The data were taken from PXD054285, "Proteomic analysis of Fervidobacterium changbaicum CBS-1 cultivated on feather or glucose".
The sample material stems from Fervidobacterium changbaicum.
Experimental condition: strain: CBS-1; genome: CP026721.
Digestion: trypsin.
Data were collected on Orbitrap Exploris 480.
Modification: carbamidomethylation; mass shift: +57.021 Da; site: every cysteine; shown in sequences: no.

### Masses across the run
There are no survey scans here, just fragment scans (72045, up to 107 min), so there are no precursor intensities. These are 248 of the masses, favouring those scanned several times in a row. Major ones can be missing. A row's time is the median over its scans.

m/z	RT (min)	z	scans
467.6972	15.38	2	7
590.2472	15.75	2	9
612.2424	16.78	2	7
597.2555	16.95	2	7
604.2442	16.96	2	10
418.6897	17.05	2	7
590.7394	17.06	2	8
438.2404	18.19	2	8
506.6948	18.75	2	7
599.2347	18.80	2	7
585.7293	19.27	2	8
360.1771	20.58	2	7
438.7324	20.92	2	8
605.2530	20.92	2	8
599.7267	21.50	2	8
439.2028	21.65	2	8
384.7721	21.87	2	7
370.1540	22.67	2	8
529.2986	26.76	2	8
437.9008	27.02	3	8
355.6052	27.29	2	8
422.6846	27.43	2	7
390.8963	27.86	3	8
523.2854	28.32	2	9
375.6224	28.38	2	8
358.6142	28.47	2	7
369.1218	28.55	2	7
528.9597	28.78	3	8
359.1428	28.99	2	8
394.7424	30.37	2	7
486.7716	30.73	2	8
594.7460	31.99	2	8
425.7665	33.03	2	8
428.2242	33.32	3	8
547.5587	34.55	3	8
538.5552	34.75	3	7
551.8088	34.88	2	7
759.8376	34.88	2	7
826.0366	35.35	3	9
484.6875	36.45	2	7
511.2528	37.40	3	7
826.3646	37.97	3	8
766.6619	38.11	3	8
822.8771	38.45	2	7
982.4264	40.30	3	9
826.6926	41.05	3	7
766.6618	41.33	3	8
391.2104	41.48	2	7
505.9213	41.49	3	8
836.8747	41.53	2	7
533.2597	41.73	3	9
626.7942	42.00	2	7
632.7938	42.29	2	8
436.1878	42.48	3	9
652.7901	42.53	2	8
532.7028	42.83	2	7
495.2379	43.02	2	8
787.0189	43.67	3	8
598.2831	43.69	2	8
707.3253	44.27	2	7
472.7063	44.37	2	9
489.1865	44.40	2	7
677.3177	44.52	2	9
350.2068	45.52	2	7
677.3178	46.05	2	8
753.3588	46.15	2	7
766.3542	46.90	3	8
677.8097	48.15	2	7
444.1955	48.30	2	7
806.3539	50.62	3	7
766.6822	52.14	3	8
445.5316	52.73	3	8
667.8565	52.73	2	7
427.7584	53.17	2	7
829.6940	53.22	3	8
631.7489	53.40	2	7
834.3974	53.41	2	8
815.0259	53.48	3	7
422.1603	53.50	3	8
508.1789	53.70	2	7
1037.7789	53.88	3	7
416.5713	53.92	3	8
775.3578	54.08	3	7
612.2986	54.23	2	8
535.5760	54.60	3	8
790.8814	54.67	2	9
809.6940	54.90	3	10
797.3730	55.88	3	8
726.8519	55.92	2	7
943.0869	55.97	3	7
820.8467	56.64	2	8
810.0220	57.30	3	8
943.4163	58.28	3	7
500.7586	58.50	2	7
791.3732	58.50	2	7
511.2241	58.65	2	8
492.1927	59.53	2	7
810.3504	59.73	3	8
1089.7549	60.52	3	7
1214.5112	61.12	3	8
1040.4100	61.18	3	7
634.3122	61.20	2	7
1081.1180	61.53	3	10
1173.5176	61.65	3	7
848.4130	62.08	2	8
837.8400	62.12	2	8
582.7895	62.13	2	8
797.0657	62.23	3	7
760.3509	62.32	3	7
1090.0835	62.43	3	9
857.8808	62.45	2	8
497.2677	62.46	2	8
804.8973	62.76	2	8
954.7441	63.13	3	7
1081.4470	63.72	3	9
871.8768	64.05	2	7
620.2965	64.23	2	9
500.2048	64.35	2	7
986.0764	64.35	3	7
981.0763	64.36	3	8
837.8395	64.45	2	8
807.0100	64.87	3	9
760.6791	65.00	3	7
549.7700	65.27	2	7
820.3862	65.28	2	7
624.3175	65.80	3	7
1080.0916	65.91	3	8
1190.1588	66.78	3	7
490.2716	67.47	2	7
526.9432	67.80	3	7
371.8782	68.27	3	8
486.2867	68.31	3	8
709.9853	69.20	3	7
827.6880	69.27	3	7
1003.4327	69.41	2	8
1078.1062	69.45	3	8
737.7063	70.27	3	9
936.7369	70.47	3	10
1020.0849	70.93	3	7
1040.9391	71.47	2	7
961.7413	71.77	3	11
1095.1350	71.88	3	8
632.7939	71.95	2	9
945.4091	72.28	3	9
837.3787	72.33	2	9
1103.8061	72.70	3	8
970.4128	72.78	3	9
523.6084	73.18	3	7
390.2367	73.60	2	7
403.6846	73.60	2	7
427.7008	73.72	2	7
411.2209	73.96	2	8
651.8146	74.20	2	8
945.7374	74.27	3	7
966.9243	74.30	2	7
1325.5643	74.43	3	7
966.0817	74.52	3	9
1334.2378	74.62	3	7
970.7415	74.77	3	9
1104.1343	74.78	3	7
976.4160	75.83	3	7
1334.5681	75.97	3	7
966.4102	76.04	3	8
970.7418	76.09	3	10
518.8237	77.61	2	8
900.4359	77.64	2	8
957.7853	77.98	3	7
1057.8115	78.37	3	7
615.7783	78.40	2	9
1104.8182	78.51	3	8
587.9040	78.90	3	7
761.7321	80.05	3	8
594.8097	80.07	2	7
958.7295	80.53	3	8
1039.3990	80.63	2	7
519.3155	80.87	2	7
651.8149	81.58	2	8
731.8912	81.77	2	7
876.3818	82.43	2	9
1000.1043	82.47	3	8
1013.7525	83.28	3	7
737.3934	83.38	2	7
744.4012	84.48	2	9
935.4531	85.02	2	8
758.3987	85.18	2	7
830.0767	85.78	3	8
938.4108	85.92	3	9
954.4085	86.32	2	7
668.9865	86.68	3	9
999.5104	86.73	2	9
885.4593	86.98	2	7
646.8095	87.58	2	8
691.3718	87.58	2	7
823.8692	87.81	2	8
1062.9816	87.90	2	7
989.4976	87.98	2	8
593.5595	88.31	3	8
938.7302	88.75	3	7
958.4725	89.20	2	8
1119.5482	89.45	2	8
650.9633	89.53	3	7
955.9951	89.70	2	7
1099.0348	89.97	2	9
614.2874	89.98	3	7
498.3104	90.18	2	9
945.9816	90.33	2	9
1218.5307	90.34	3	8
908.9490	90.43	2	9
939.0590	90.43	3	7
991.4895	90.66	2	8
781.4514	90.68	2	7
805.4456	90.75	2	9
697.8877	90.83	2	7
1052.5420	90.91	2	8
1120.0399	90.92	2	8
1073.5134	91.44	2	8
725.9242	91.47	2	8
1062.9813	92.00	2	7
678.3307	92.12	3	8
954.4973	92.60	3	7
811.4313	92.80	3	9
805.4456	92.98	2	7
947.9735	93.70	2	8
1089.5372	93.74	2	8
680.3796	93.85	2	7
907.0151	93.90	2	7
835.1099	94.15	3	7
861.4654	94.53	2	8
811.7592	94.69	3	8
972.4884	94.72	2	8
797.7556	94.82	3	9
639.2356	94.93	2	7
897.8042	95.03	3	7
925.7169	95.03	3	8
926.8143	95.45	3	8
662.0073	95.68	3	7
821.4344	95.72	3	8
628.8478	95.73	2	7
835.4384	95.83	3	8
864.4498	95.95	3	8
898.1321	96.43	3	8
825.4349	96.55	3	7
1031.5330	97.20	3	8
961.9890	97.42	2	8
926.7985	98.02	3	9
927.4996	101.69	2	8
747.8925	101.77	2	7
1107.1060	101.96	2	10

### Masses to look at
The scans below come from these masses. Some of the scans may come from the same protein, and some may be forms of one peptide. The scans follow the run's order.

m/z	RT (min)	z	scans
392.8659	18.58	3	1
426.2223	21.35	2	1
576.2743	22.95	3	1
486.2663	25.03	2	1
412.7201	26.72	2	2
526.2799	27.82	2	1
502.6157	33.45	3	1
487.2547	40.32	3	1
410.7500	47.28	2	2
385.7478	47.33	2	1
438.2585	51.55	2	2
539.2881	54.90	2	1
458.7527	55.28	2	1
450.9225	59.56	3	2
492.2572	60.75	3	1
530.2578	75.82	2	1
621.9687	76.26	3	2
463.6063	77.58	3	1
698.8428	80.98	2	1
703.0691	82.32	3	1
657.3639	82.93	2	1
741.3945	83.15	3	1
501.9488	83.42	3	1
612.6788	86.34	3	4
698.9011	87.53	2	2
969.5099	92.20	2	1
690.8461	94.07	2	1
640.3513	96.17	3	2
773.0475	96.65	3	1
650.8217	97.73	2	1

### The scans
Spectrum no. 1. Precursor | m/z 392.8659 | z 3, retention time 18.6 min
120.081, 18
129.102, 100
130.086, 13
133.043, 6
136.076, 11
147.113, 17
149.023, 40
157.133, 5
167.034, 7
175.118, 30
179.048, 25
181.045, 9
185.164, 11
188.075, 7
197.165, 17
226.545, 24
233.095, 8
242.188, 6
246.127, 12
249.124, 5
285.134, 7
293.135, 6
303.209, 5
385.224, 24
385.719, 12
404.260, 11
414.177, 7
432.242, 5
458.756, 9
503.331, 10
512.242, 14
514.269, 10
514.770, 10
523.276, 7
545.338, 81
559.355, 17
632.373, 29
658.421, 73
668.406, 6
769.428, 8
Fragment ions: [(120.081, "Imm-F"), (175.118, "y1+"), (233.095, "a2+"), (303.209, "y2+"), (385.224, "y6++"), (404.260, "y3+"), (414.177, "internal EFH"), (458.756, "y7++"), (503.331, "y4+"), (514.269, "y8-H2O++"), (514.770, "y8-NH3++"), (523.276, "y8++"), (632.373, "y5+"), (769.428, "y6+")]
Best candidate: MEFHEVTKR, probability 0.99

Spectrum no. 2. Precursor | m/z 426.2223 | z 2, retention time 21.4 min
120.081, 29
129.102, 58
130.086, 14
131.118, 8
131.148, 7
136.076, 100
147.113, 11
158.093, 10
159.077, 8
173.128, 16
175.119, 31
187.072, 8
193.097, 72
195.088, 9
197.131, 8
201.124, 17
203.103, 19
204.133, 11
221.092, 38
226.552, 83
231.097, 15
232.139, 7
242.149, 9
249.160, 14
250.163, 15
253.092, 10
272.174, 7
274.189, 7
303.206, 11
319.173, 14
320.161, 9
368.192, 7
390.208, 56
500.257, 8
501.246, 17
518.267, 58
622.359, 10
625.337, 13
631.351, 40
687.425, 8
Fragment ions: [(136.076, "Imm-Y"), (158.093, "y1-NH3+"), (159.077, "internal AS"), (175.119, "y1+"), (193.097, "a2+"), (221.092, "b2+"), (232.139, "y2+"), (242.149, "internal LQ"), (319.173, "y3+"), (390.208, "y4+"), (500.257, "y5-H2O+"), (518.267, "y5+"), (631.351, "y6+")]
Best candidate: GYLQASGR, probability 0.99

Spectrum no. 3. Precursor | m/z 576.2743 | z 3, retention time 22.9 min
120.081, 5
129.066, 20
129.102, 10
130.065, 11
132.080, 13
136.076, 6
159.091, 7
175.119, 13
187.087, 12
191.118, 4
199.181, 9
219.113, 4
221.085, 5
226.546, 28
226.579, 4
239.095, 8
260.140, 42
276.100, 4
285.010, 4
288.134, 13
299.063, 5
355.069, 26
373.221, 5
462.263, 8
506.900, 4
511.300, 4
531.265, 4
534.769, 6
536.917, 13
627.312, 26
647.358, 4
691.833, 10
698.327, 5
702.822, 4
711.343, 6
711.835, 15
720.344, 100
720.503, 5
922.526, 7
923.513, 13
Fragment ions: [(129.066, "internal GA"), (159.091, "Imm-W"), (175.119, "y1+"), (260.140, "a2+"), (288.134, "b2+"), (373.221, "y3+"), (534.769, "y8++"), (627.312, "y11++"), (691.833, "y12++"), (711.343, "y13-H2O++"), (711.835, "y13-NH3++"), (720.344, "y13++")]
Best candidate: TWGEGGAHECIRPTR, probability 0.90

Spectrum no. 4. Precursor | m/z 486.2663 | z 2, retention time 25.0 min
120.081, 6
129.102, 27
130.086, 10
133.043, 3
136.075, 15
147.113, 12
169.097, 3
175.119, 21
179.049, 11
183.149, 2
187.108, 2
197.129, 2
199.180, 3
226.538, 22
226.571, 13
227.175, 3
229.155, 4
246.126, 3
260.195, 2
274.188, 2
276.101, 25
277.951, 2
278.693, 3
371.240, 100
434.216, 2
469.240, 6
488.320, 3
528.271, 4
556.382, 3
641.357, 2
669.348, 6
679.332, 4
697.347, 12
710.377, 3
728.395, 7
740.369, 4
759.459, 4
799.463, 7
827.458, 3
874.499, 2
Fragment ions: no ion series assigned
Best candidate: unassigned

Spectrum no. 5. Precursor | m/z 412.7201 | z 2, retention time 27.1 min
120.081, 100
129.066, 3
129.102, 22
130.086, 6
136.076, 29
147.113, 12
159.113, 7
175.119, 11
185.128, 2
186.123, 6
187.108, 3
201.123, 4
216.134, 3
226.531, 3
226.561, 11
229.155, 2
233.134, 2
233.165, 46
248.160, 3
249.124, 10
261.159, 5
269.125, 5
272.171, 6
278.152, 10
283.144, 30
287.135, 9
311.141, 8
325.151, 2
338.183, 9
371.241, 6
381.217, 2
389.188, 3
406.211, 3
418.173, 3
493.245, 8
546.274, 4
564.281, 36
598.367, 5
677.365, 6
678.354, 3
Fragment ions: [(120.081, "Imm-F"), (129.102, "y1-H2O+"), (130.086, "y1-NH3+"), (147.113, "y1+"), (185.128, "internal IA"), (233.165, "a2+"), (261.159, "b2+"), (269.125, "internal ASQ-H2O"), (278.152, "y2+"), (287.135, "internal ASQ"), (389.188, "y3-NH3+"), (406.211, "y3+"), (418.173, "internal ASQM"), (493.245, "y4+"), (546.274, "y5-H2O+"), (564.281, "y5+"), (677.365, "y6+")]
Best candidate: FIASQMK, probability 0.98

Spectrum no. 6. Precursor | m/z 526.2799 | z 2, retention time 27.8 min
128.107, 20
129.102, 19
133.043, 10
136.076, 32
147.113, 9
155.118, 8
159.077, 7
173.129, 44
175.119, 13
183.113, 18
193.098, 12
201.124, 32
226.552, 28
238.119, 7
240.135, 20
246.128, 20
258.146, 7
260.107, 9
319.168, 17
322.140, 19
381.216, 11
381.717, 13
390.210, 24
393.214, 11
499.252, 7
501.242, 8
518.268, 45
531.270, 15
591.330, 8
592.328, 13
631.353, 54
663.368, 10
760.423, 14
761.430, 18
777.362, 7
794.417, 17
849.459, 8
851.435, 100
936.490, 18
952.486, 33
Compared with scan 2, the neutral mass is about 200.12 Da heavier. The peaks in common include that scan's y1+, y4+, y5+ and y6+.
Fragment ions: [(136.076, "Imm-Y"), (159.077, "internal TG"), (173.129, "a2+"), (175.119, "y1+"), (183.113, "b2-H2O+"), (201.124, "b2+"), (240.135, "b3-H2O+"), (258.146, "b3+"), (322.140, "internal TGY"), (390.210, "y4+"), (501.242, "y5-NH3+"), (518.268, "y5+"), (631.353, "y6+"), (794.417, "y7+"), (851.435, "y8+"), (952.486, "y9+")]
Best candidate: VTGYLQASGR, probability 0.99

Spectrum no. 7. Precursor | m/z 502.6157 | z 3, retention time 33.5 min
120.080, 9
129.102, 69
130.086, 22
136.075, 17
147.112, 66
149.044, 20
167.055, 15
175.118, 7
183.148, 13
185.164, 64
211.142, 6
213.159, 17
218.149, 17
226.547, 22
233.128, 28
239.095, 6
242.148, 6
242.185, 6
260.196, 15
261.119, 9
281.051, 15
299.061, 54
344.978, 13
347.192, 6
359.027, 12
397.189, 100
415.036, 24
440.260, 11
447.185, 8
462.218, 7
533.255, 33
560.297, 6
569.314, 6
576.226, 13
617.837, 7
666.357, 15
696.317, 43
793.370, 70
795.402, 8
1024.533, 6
Fragment ions: [(175.118, "y1+"), (440.260, "y4+"), (569.314, "y5+"), (617.837, "b12++"), (666.357, "y6+"), (795.402, "y7+"), (1024.533, "y9+")]
Best candidate: SAIPITKEPEPAPR, probability 0.90

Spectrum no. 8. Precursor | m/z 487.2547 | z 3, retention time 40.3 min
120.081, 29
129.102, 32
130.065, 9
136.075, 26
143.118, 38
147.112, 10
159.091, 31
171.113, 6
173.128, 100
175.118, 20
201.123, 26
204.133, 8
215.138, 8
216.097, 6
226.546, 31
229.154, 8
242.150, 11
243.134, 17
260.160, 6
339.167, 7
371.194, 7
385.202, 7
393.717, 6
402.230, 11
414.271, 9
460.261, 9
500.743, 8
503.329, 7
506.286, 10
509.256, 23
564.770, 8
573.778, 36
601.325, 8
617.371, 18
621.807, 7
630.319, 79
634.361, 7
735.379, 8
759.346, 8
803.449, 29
Fragment ions: [(173.128, "a2+"), (175.118, "y1+"), (201.123, "b2+"), (215.138, "internal IE-CO"), (242.150, "internal QI"), (243.134, "internal IE"), (371.194, "internal IEQ"), (460.261, "y3+"), (500.743, "y8-NH3++"), (509.256, "y8++"), (564.770, "y9-H2O++"), (573.778, "y9++"), (621.807, "y10-NH3++"), (630.319, "y10++")]
Best candidate: SIIEQINSDRER, probability 0.90

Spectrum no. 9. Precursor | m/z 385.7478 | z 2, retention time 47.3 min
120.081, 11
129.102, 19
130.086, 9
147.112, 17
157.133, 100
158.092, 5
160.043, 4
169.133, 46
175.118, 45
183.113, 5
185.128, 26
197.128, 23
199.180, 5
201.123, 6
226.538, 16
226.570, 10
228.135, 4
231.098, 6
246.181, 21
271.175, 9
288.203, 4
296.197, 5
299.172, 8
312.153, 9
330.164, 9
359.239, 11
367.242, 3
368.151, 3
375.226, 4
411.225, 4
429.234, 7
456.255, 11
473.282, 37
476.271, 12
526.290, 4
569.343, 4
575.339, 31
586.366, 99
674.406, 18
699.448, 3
Fragment ions: [(157.133, "a2+"), (158.092, "y1-NH3+"), (175.118, "y1+"), (185.128, "b2+"), (228.135, "internal LN"), (271.175, "y2-NH3+"), (288.203, "y2+"), (299.172, "internal LNA"), (359.239, "y3+"), (456.255, "y4-NH3+"), (473.282, "y4+"), (569.343, "y5-NH3+"), (586.366, "y5+"), (699.448, "y6+")]
Best candidate: AILNALR, probability 0.99

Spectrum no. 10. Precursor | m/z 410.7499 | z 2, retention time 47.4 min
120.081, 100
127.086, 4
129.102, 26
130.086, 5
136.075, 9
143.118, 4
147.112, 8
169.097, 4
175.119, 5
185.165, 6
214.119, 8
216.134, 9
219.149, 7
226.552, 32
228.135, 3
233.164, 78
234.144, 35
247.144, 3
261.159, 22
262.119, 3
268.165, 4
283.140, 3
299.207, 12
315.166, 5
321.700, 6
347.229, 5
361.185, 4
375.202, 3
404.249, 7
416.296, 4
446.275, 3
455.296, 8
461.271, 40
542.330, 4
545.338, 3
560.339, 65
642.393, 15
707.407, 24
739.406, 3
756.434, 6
Fragment ions: [(120.081, "Imm-F"), (129.102, "y1-H2O+"), (130.086, "y1-NH3+"), (147.112, "y1+"), (214.119, "internal VGG"), (216.134, "y2-H2O+"), (219.149, "internal FV-CO"), (228.135, "internal GGI"), (233.164, "a2+"), (234.144, "y2+"), (247.144, "internal FV"), (261.159, "b2+"), (315.166, "internal GGIS"), (347.229, "y3+"), (361.185, "internal FVGG"), (404.249, "y4+"), (461.271, "y5+"), (542.330, "y6-H2O+"), (560.339, "y6+"), (707.407, "y7+")]
Best candidate: LFVGGISK, probability 0.99

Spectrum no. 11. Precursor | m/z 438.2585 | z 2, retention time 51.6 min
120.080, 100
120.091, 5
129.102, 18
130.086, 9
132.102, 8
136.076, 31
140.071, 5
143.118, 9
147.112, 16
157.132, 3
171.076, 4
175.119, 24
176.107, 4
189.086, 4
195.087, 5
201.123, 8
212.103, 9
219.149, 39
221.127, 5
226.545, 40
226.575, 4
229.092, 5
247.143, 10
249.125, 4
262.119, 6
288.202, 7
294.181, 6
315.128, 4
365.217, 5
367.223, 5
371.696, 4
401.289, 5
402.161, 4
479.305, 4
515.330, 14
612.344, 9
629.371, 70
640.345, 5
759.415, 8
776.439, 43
Fragment ions: [(120.080, "Imm-F"), (175.119, "y1+"), (219.149, "a2+"), (229.092, "internal NN"), (247.143, "b2+"), (262.119, "internal FN"), (288.202, "y2+"), (401.289, "y3+"), (515.330, "y4+"), (612.344, "y5-NH3+"), (629.371, "y5+"), (759.415, "y6-NH3+"), (776.439, "y6+")]
Best candidate: VFNNLIR, probability 0.99

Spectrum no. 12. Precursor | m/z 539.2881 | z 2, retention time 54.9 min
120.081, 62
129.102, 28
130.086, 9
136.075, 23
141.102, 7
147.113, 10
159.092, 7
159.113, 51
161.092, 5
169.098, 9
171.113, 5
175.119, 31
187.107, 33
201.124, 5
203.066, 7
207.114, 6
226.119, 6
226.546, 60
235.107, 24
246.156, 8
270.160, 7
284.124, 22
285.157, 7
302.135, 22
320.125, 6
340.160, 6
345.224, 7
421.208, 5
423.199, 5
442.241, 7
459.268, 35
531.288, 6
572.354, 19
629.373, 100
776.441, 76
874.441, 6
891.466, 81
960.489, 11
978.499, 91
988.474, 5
Fragment ions: [(120.081, "Imm-F"), (159.113, "a2+"), (169.098, "b2-H2O+"), (171.113, "internal GI"), (175.119, "y1+"), (187.107, "b2+"), (203.066, "internal SD"), (246.156, "y2+"), (284.124, "b3-H2O+"), (285.157, "internal GIN"), (302.135, "b3+"), (320.125, "internal DFG"), (345.224, "y3+"), (442.241, "y4-NH3+"), (459.268, "y4+"), (572.354, "y5+"), (629.373, "y6+"), (776.441, "y7+"), (874.441, "y8-NH3+"), (891.466, "y8+"), (960.489, "y9-H2O+"), (978.499, "y9+")]
Best candidate: VSDFGINVAR, probability 0.99

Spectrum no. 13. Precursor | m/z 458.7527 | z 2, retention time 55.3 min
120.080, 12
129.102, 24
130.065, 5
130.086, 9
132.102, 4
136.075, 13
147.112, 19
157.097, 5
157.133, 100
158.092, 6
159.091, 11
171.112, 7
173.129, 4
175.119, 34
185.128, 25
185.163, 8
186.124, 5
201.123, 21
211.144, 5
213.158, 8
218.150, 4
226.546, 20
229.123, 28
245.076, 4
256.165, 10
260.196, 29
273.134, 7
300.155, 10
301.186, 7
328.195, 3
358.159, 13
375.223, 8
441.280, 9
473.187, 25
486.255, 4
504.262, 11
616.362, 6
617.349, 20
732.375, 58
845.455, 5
Fragment ions: [(129.102, "y1-H2O+"), (130.086, "y1-NH3+"), (147.112, "y1+"), (157.133, "a2+"), (185.128, "b2+"), (245.076, "internal ED"), (260.196, "y2+"), (300.155, "b3+"), (358.159, "internal DIE"), (375.223, "y3+"), (473.187, "internal DIED"), (486.255, "y4-H2O+"), (504.262, "y4+"), (617.349, "y5+"), (732.375, "y6+"), (845.455, "y7+")]
Best candidate: ALDIEDIK, probability 0.99

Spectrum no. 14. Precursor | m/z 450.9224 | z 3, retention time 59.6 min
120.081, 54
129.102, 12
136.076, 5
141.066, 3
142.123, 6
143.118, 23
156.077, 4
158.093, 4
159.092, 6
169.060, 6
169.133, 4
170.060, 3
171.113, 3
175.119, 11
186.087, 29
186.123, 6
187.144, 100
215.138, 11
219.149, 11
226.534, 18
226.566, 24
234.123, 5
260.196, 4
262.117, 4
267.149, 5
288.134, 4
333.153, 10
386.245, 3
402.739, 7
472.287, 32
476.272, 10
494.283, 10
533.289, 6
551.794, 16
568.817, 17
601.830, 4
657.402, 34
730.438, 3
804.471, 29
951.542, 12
Fragment ions: [(120.081, "Imm-F"), (158.093, "y1-NH3+"), (175.119, "y1+"), (186.087, "internal AN"), (186.123, "internal GK"), (187.144, "a2+"), (215.138, "b2+"), (234.123, "internal NF-CO"), (262.117, "internal NF"), (333.153, "internal ANF"), (402.739, "y7++"), (472.287, "y4+"), (476.272, "y8++"), (533.289, "y9++"), (568.817, "y10++"), (657.402, "y6+"), (804.471, "y7+"), (951.542, "y8+")]
Best candidate: TIANFFGKPISR, probability 0.99

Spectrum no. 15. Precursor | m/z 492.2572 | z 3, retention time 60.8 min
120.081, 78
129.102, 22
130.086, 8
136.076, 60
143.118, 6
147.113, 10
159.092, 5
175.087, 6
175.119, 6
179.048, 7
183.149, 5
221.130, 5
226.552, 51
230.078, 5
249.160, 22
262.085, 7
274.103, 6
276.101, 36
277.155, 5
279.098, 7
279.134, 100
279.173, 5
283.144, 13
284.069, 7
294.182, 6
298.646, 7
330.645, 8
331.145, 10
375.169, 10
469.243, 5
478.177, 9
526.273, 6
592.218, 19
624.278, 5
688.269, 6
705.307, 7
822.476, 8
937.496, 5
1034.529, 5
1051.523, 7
Fragment ions: [(120.081, "Imm-F"), (129.102, "y1-H2O+"), (130.086, "y1-NH3+"), (136.076, "Imm-Y"), (147.113, "y1+"), (249.160, "a2+"), (274.103, "internal DGT"), (277.155, "b2+"), (294.182, "y2+"), (526.273, "y9++"), (822.476, "y7+"), (937.496, "y8+"), (1034.529, "b9-H2O+"), (1051.523, "y9+")]
Best candidate: LYFNDGTIKEFK, probability 0.90

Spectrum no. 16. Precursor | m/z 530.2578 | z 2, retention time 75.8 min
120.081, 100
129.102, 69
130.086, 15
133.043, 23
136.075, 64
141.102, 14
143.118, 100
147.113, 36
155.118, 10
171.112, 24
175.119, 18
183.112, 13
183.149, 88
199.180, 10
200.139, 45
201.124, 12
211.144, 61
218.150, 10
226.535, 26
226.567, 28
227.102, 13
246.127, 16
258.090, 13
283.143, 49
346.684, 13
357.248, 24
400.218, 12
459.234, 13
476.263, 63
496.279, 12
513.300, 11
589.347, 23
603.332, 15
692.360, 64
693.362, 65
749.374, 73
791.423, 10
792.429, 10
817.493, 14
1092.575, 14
Fragment ions: [(120.081, "Imm-F"), (133.043, "Imm-C(cam)"), (136.075, "Imm-Y"), (175.119, "y1+"), (283.143, "a2+"), (459.234, "y4-NH3+"), (476.263, "y4+"), (589.347, "y5+"), (749.374, "y6+")]
Best candidate: FYCLPFGR, probability 0.99

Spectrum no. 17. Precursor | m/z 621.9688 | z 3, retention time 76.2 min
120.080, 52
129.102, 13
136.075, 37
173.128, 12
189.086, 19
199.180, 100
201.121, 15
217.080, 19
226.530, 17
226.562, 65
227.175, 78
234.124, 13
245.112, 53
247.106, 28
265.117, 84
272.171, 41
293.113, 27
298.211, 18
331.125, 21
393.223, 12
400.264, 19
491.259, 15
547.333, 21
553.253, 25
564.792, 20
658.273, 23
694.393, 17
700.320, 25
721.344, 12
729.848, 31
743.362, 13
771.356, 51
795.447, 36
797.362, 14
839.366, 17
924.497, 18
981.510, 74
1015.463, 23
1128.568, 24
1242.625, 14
Fragment ions: [(120.080, "Imm-F"), (136.075, "Imm-Y"), (173.128, "internal IS-CO"), (189.086, "internal SE-CO"), (201.121, "internal IS"), (217.080, "internal SE"), (265.117, "a2+"), (272.171, "y2+"), (293.113, "b2+"), (331.125, "internal SEN"), (400.264, "y3+"), (491.259, "y8++"), (547.333, "y4+"), (564.792, "y9++"), (694.393, "y5+"), (721.344, "y12-NH3++"), (729.848, "y12++"), (795.447, "y6+"), (924.497, "y7+"), (981.510, "y8+"), (1128.568, "y9+"), (1242.625, "y10+")]
Best candidate: EYISENFGETFFKPR, probability 0.99

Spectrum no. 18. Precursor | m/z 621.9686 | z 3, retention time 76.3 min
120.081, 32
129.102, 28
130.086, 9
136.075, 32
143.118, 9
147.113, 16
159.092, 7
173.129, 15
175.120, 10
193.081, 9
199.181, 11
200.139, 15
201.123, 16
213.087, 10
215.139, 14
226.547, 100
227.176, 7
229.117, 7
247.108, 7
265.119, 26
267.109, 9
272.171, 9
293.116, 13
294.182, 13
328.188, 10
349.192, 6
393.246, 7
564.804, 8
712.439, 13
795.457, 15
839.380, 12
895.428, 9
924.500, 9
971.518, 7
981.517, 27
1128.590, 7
The same precursor as scan 17 and at about the same time. Shared peaks include that scan's b2+, y2+, y6+, y7+, y8+, y9+ and y9++.
Fragment ions: [(120.081, "Imm-F"), (136.075, "Imm-Y"), (175.120, "y1+"), (265.119, "a2+"), (272.171, "y2+"), (293.116, "b2+"), (564.804, "y9++"), (795.457, "y6+"), (924.500, "y7+"), (981.517, "y8+"), (1128.590, "y9+")]
Best candidate: EYISENFGETFFKPR, probability 0.99

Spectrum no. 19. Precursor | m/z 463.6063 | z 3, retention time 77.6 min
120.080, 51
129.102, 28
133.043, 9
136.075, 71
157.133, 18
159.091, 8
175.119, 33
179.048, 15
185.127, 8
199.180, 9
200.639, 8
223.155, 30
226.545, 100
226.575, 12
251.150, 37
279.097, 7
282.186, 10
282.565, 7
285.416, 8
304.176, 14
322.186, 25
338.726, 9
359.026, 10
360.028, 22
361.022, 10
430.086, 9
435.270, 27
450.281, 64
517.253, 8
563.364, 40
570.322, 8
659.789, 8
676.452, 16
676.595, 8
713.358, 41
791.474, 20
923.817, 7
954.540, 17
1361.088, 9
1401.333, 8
Fragment ions: [(120.080, "Imm-F"), (136.075, "Imm-Y"), (157.133, "internal IA-CO"), (175.119, "y1+"), (185.127, "internal IA"), (223.155, "a2+"), (251.150, "b2+"), (279.097, "internal YD"), (282.186, "y4++"), (304.176, "b3-H2O+"), (322.186, "b3+"), (338.726, "y5++"), (435.270, "b4+"), (450.281, "y3+"), (563.364, "y4+"), (676.452, "y5+"), (713.358, "b6+"), (791.474, "y6+"), (954.540, "y7+")]
Best candidate: HIAIYDLIFKR, probability 0.99

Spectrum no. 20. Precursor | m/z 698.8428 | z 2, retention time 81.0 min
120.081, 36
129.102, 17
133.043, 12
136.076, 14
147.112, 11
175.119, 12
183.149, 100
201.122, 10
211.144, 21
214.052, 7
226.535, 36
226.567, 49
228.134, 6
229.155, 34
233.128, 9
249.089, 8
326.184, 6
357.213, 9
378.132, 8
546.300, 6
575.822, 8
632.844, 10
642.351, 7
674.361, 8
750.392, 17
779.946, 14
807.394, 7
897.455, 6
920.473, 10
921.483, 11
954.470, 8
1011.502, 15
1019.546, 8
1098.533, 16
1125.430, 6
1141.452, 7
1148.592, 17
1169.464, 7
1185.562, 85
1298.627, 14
Fragment ions: [(120.081, "Imm-F"), (175.119, "y1+"), (249.089, "b2+"), (378.132, "b3+"), (546.300, "y4-H2O+"), (807.394, "y6+"), (920.473, "y7+"), (921.483, "y7+ M+1"), (1019.546, "y8+"), (1148.592, "y9+")]
Best candidate: TM(ox)EVLQDLFER, probability 0.99

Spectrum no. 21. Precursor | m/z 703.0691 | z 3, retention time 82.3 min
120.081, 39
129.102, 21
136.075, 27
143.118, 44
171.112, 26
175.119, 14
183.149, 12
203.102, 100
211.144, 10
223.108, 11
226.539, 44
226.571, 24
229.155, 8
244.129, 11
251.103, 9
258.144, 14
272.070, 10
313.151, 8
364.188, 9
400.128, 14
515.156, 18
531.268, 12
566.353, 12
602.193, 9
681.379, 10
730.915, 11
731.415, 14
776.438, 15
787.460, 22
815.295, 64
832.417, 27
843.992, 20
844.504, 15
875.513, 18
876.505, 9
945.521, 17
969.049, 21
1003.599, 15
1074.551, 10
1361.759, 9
Fragment ions: [(120.081, "Imm-F"), (136.075, "Imm-Y"), (143.118, "a2+"), (171.112, "b2+"), (175.119, "y1+"), (223.108, "internal SY-CO"), (244.129, "internal DK"), (251.103, "internal SY"), (258.144, "b3+"), (364.188, "internal LSY"), (566.353, "y9++"), (681.379, "y11++"), (730.915, "y12++"), (731.415, "b13-NH3++"), (776.438, "y6+"), (787.460, "y13++"), (843.992, "y14++"), (875.513, "y7+"), (969.049, "y16++"), (1003.599, "y8+"), (1361.759, "y11+")]
Best candidate: GLSYLLVDDKKVFNNLIR, probability 0.99

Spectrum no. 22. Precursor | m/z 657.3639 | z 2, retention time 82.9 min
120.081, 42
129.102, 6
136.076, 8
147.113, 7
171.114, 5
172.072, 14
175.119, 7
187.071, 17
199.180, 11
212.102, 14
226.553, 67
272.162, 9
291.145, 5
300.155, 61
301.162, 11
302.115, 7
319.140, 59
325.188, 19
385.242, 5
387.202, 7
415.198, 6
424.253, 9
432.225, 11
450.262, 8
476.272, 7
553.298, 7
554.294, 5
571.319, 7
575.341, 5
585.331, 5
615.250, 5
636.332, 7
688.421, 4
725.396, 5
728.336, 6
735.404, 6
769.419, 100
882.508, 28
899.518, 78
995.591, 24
Fragment ions: [(120.081, "Imm-F"), (171.114, "internal LG"), (172.072, "b2+"), (175.119, "y1+"), (291.145, "a3+"), (302.115, "b3-NH3+"), (319.140, "b3+"), (415.198, "b4-NH3+"), (432.225, "b4+"), (554.294, "y5-NH3+"), (571.319, "y5+"), (725.396, "b7-H2O+"), (769.419, "y7+"), (882.508, "y8+"), (995.591, "y9+")]
Best candidate: NGFLLPTPLGER, probability 0.98
Probably mixed in: ADLIPNLVETVK (2+), giving y1+ 147.113, b2+ 187.071, b3+ 300.155, y4+ 476.272, y5+ 575.341, y6+ 688.421, y8+ 899.518

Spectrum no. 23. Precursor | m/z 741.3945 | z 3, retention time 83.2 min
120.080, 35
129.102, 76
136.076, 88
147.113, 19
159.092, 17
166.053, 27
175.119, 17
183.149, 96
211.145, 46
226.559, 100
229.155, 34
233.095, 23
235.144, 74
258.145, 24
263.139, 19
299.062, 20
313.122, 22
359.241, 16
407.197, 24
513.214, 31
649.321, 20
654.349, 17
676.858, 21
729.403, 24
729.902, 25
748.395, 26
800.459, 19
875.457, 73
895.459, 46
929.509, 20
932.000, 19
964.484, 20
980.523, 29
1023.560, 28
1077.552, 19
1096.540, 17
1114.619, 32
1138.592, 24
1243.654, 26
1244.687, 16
Fragment ions: [(136.076, "Imm-Y"), (175.119, "y1+"), (235.144, "a2+"), (263.139, "b2+"), (359.241, "y3+"), (729.403, "y13++"), (729.902, "y13++ M+1"), (800.459, "y7+"), (875.457, "y15++"), (929.509, "y8+"), (932.000, "y16++"), (980.523, "y17++"), (1114.619, "y10+"), (1243.654, "y11+")]
Best candidate: YVPIYETIEGKENIVDAIR, probability 0.99

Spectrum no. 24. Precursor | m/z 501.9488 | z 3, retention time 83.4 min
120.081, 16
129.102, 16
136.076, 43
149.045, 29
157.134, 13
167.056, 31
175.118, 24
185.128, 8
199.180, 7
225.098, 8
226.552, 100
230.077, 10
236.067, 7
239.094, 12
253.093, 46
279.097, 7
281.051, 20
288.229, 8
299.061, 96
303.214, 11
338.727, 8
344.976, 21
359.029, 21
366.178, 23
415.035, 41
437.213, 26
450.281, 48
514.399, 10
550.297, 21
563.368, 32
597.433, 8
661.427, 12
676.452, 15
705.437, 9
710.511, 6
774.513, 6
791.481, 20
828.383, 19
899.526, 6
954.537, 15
Relative to scan 19, this peptide measures about 115.03 Da heavier. The peaks in common include scan 19's y1+, y3+, y4+, y5+, y5++, y6+ and y7+. Moved by the same mass: that scan's b2+ to 366.178 (b3+ here), b3+ to 437.213 (b4+ here), b4+ to 550.297 (b5+ here), b6+ to 828.383 (b7+ here).
Fragment ions: [(120.081, "Imm-F"), (136.076, "Imm-Y"), (157.134, "internal IA-CO"), (175.118, "y1+"), (185.128, "internal IA"), (225.098, "a2+"), (253.093, "b2+"), (279.097, "internal YD"), (303.214, "y2+"), (338.727, "y5++"), (366.178, "b3+"), (437.213, "b4+"), (450.281, "y3+"), (550.297, "b5+"), (563.368, "y4+"), (676.452, "y5+"), (791.481, "y6+"), (828.383, "b7+"), (954.537, "y7+")]
Best candidate: DHIAIYDLIFKR, probability 0.99

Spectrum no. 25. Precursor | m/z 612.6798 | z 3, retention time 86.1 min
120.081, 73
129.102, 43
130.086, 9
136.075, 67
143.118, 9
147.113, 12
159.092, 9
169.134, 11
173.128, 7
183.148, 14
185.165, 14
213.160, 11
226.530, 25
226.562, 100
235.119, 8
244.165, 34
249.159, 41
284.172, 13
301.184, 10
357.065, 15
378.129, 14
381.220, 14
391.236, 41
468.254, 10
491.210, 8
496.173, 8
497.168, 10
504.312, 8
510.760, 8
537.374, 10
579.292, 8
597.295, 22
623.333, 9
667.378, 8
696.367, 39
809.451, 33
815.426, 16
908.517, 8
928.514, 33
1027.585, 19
Fragment ions: [(120.081, "Imm-F"), (129.102, "y1-H2O+"), (130.086, "y1-NH3+"), (147.113, "y1+"), (284.172, "y2+"), (378.129, "b3+"), (381.220, "y3+"), (468.254, "y4+"), (491.210, "b4+"), (579.292, "y5-H2O+"), (597.295, "y5+"), (696.367, "y6+"), (809.451, "y7+"), (815.426, "b7+"), (908.517, "y8+"), (928.514, "b8+"), (1027.585, "b9+")]
Best candidate: DDFLKPVLVIVESPHK, probability 0.99

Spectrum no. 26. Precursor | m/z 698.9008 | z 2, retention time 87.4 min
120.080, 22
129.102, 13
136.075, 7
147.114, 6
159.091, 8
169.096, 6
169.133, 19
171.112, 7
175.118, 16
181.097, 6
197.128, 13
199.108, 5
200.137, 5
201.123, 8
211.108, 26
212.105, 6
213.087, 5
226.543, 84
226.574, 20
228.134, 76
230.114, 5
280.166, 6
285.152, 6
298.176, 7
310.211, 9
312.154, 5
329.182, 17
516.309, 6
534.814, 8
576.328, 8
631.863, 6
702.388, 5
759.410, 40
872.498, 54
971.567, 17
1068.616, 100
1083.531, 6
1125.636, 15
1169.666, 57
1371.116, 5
Fragment ions: [(159.091, "Imm-W"), (169.133, "internal PV-CO"), (171.112, "internal LG"), (175.118, "y1+"), (181.097, "internal TP-H2O"), (197.128, "internal PV"), (199.108, "internal TP"), (200.137, "a2+"), (211.108, "b2-NH3+"), (228.134, "b2+"), (230.114, "internal QT"), (280.166, "internal TPV-H2O"), (298.176, "internal TPV"), (310.211, "internal PVL"), (312.154, "b3-NH3+"), (329.182, "b3+"), (516.309, "y4+"), (534.814, "y9++"), (576.328, "y10-H2O++"), (702.388, "y5+"), (759.410, "y6+"), (872.498, "y7+"), (971.567, "y8+"), (1068.616, "y9+"), (1169.666, "y10+")]
Best candidate: VQTPVLGWVIER, probability 0.99

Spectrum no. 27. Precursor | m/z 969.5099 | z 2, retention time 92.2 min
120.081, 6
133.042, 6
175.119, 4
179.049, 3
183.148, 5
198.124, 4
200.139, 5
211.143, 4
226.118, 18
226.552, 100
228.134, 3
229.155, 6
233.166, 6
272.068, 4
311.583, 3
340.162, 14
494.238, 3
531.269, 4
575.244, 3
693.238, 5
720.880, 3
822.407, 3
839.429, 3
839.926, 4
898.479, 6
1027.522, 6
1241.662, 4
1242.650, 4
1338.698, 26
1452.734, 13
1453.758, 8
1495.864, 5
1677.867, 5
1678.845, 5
Fragment ions: [(120.081, "Imm-F"), (175.119, "y1+"), (233.166, "a2+"), (340.162, "internal PQN"), (839.429, "y14++"), (839.926, "y14++ M+1"), (898.479, "y7+"), (1027.522, "y8+"), (1241.662, "y10+"), (1338.698, "y11+"), (1452.734, "y12+"), (1677.867, "y14+")]
Best candidate: FIPQNPTLENYVTVFR, probability 0.90

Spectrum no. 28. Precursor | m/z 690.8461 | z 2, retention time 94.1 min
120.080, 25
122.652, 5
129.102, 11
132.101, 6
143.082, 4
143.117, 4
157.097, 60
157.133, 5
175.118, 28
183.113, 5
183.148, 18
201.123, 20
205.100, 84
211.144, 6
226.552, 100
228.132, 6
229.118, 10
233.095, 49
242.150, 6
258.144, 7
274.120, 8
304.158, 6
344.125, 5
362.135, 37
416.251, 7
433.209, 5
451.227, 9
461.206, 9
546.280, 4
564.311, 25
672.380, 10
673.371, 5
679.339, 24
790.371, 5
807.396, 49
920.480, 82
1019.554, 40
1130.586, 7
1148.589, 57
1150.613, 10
Compared with scan 20, the neutral mass is about 15.99 Da lighter. Shared peaks include that scan's y1+, y6+, y7+, y8+ and y9+. Moved by the same mass: scan 20's b2+ to 233.095, b3+ to 362.135.
Fragment ions: [(120.080, "Imm-F"), (175.118, "y1+"), (201.123, "internal EV-CO"), (205.100, "a2+"), (229.118, "internal EV"), (233.095, "b2+"), (242.150, "internal LQ"), (304.158, "y2+"), (344.125, "b3-H2O+"), (362.135, "b3+"), (433.209, "a4+"), (451.227, "y3+"), (461.206, "b4+"), (564.311, "y4+"), (679.339, "y5+"), (790.371, "y6-NH3+"), (807.396, "y6+"), (920.480, "y7+"), (1019.554, "y8+"), (1130.586, "y9-H2O+"), (1148.589, "y9+")]
Best candidate: TMEVLQDLFER, probability 0.99

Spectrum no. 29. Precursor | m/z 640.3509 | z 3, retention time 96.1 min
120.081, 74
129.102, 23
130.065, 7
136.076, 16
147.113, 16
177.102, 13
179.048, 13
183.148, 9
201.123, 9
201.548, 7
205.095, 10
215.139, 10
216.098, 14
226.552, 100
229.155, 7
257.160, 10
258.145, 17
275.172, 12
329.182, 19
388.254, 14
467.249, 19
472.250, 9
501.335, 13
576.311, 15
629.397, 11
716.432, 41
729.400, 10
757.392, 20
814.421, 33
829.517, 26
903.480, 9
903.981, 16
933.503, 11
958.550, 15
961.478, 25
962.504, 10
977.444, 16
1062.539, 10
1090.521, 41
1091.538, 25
Fragment ions: [(120.081, "Imm-F"), (129.102, "y1-H2O+"), (147.113, "y1+"), (177.102, "internal GF-CO"), (201.123, "b2+"), (205.095, "internal GF"), (216.098, "internal SQ"), (257.160, "y2-H2O+"), (258.145, "y2-NH3+"), (275.172, "y2+"), (329.182, "internal LSQ"), (388.254, "y3+"), (472.250, "b4+"), (501.335, "y4+"), (629.397, "y5+"), (716.432, "y6+"), (729.400, "a6+"), (757.392, "b6+"), (814.421, "b7+"), (829.517, "y7+"), (903.480, "y15++"), (903.981, "y15++ M+1"), (958.550, "y8+"), (961.478, "b8+"), (1062.539, "a9+"), (1090.521, "b9+")]
Best candidate: ISDRWVGFELSQLLQK, probability 0.99

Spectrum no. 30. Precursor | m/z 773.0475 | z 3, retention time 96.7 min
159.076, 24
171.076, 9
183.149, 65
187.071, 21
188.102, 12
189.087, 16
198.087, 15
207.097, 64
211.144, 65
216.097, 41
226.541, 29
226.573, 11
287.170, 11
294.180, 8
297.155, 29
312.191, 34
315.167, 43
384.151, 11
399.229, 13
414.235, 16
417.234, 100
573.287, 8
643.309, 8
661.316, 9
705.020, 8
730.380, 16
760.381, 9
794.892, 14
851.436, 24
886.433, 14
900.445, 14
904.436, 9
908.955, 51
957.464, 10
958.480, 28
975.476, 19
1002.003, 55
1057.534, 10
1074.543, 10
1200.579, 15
Fragment ions: [(159.076, "a2+"), (187.071, "b2+"), (297.155, "internal QSV-H2O"), (315.167, "internal QSV"), (384.151, "b4-H2O+"), (730.380, "y12++"), (794.892, "y13++"), (851.436, "y14++"), (900.445, "y15-NH3++"), (908.955, "y15++"), (958.480, "y16++"), (1002.003, "y17++"), (1057.534, "y18-NH3++")]
Best candidate: DAQSVDLESIIEQINSDRER, probability 0.90

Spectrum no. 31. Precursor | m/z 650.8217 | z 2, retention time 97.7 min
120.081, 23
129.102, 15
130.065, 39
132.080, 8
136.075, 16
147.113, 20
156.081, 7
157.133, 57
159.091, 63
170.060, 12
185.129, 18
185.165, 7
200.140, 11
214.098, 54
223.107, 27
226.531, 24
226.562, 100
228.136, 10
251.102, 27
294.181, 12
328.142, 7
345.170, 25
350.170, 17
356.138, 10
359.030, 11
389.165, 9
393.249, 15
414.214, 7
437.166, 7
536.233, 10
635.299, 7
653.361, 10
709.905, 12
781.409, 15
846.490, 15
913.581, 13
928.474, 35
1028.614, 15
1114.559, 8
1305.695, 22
Fragment ions: [(120.081, "Imm-F"), (129.102, "y1-H2O+"), (147.113, "y1+"), (159.091, "Imm-W"), (294.181, "y2+"), (345.170, "a2+"), (389.165, "internal SSDV"), (393.249, "y3+"), (437.166, "internal FSSD"), (781.409, "y7+"), (928.474, "y8+"), (1114.559, "y9+")]
Best candidate: WWFSSDVVFK, probability 0.99

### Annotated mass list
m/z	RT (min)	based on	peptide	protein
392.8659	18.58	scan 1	MEFHEVTKR	rgy
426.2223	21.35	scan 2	GYLQASGR	rgy
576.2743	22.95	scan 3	TWGEGGAHECIRPTR	rgy
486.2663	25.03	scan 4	unknown	-
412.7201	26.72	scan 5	FIASQMK	rgy
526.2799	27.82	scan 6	VTGYLQASGR	rgy
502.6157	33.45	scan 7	SAIPITKEPEPAPR	Uncharacterized protein (A0ABX5QPP5)
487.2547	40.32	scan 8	SIIEQINSDRER	rgy
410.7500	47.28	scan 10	LFVGGISK	rgy
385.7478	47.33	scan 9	AILNALR	rgy
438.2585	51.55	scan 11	VFNNLIR	rgy
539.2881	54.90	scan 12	VSDFGINVAR	rgy
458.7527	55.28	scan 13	ALDIEDIK	rgy
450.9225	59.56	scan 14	TIANFFGKPISR	rgy
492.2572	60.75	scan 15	LYFNDGTIKEFK	Uncharacterized protein (A0ABX5QPP5)
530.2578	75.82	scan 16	FYCLPFGR	Uncharacterized protein (A0ABX5QPP5)
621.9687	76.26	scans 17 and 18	EYISENFGETFFKPR	rgy
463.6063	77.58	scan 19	HIAIYDLIFKR	rgy
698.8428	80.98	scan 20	TM(ox)EVLQDLFER	rgy
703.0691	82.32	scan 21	GLSYLLVDDKKVFNNLIR	rgy
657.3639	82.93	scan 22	NGFLLPTPLGER	rgy
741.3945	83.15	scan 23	YVPIYETIEGKENIVDAIR	rgy
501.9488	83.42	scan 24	DHIAIYDLIFKR	rgy
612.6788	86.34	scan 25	DDFLKPVLVIVESPHK	rgy
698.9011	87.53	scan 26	VQTPVLGWVIER	rgy
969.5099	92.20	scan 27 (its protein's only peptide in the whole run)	FIPQNPTLENYVTVFR	Carbohydrate ABC transporter permease (A0ABX5QR64) (rests on one peptide)
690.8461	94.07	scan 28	TMEVLQDLFER	rgy
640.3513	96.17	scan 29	ISDRWVGFELSQLLQK	rgy
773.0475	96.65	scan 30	DAQSVDLESIIEQINSDRER	rgy
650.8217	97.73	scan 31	WWFSSDVVFK	rgy

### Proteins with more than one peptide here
- Scans 1, 2, 3, 5, 6, 8, 9, 10, 11, 12, 13, 14, 17, 18, 19, 20, 21, 22, 23, 24, 25, 26, 28, 29, 30 and 31: 24 peptides of Reverse gyrase (rgy, A0ABX5QV74). These scans cover residues 510-519, 523-548, 552-581, 590-605, 608-619, 668-686, 726-741, 759-774, 786-797, 875-885, 898-945, 959-977 and 1078-1089 of its 1140 residues.
- Scans 7, 15 and 16: 3 peptides of Uncharacterized protein (CBS1_00880, A0ABX5QPP5). These scans cover residues 259-284 and 341-348 of its 388 residues.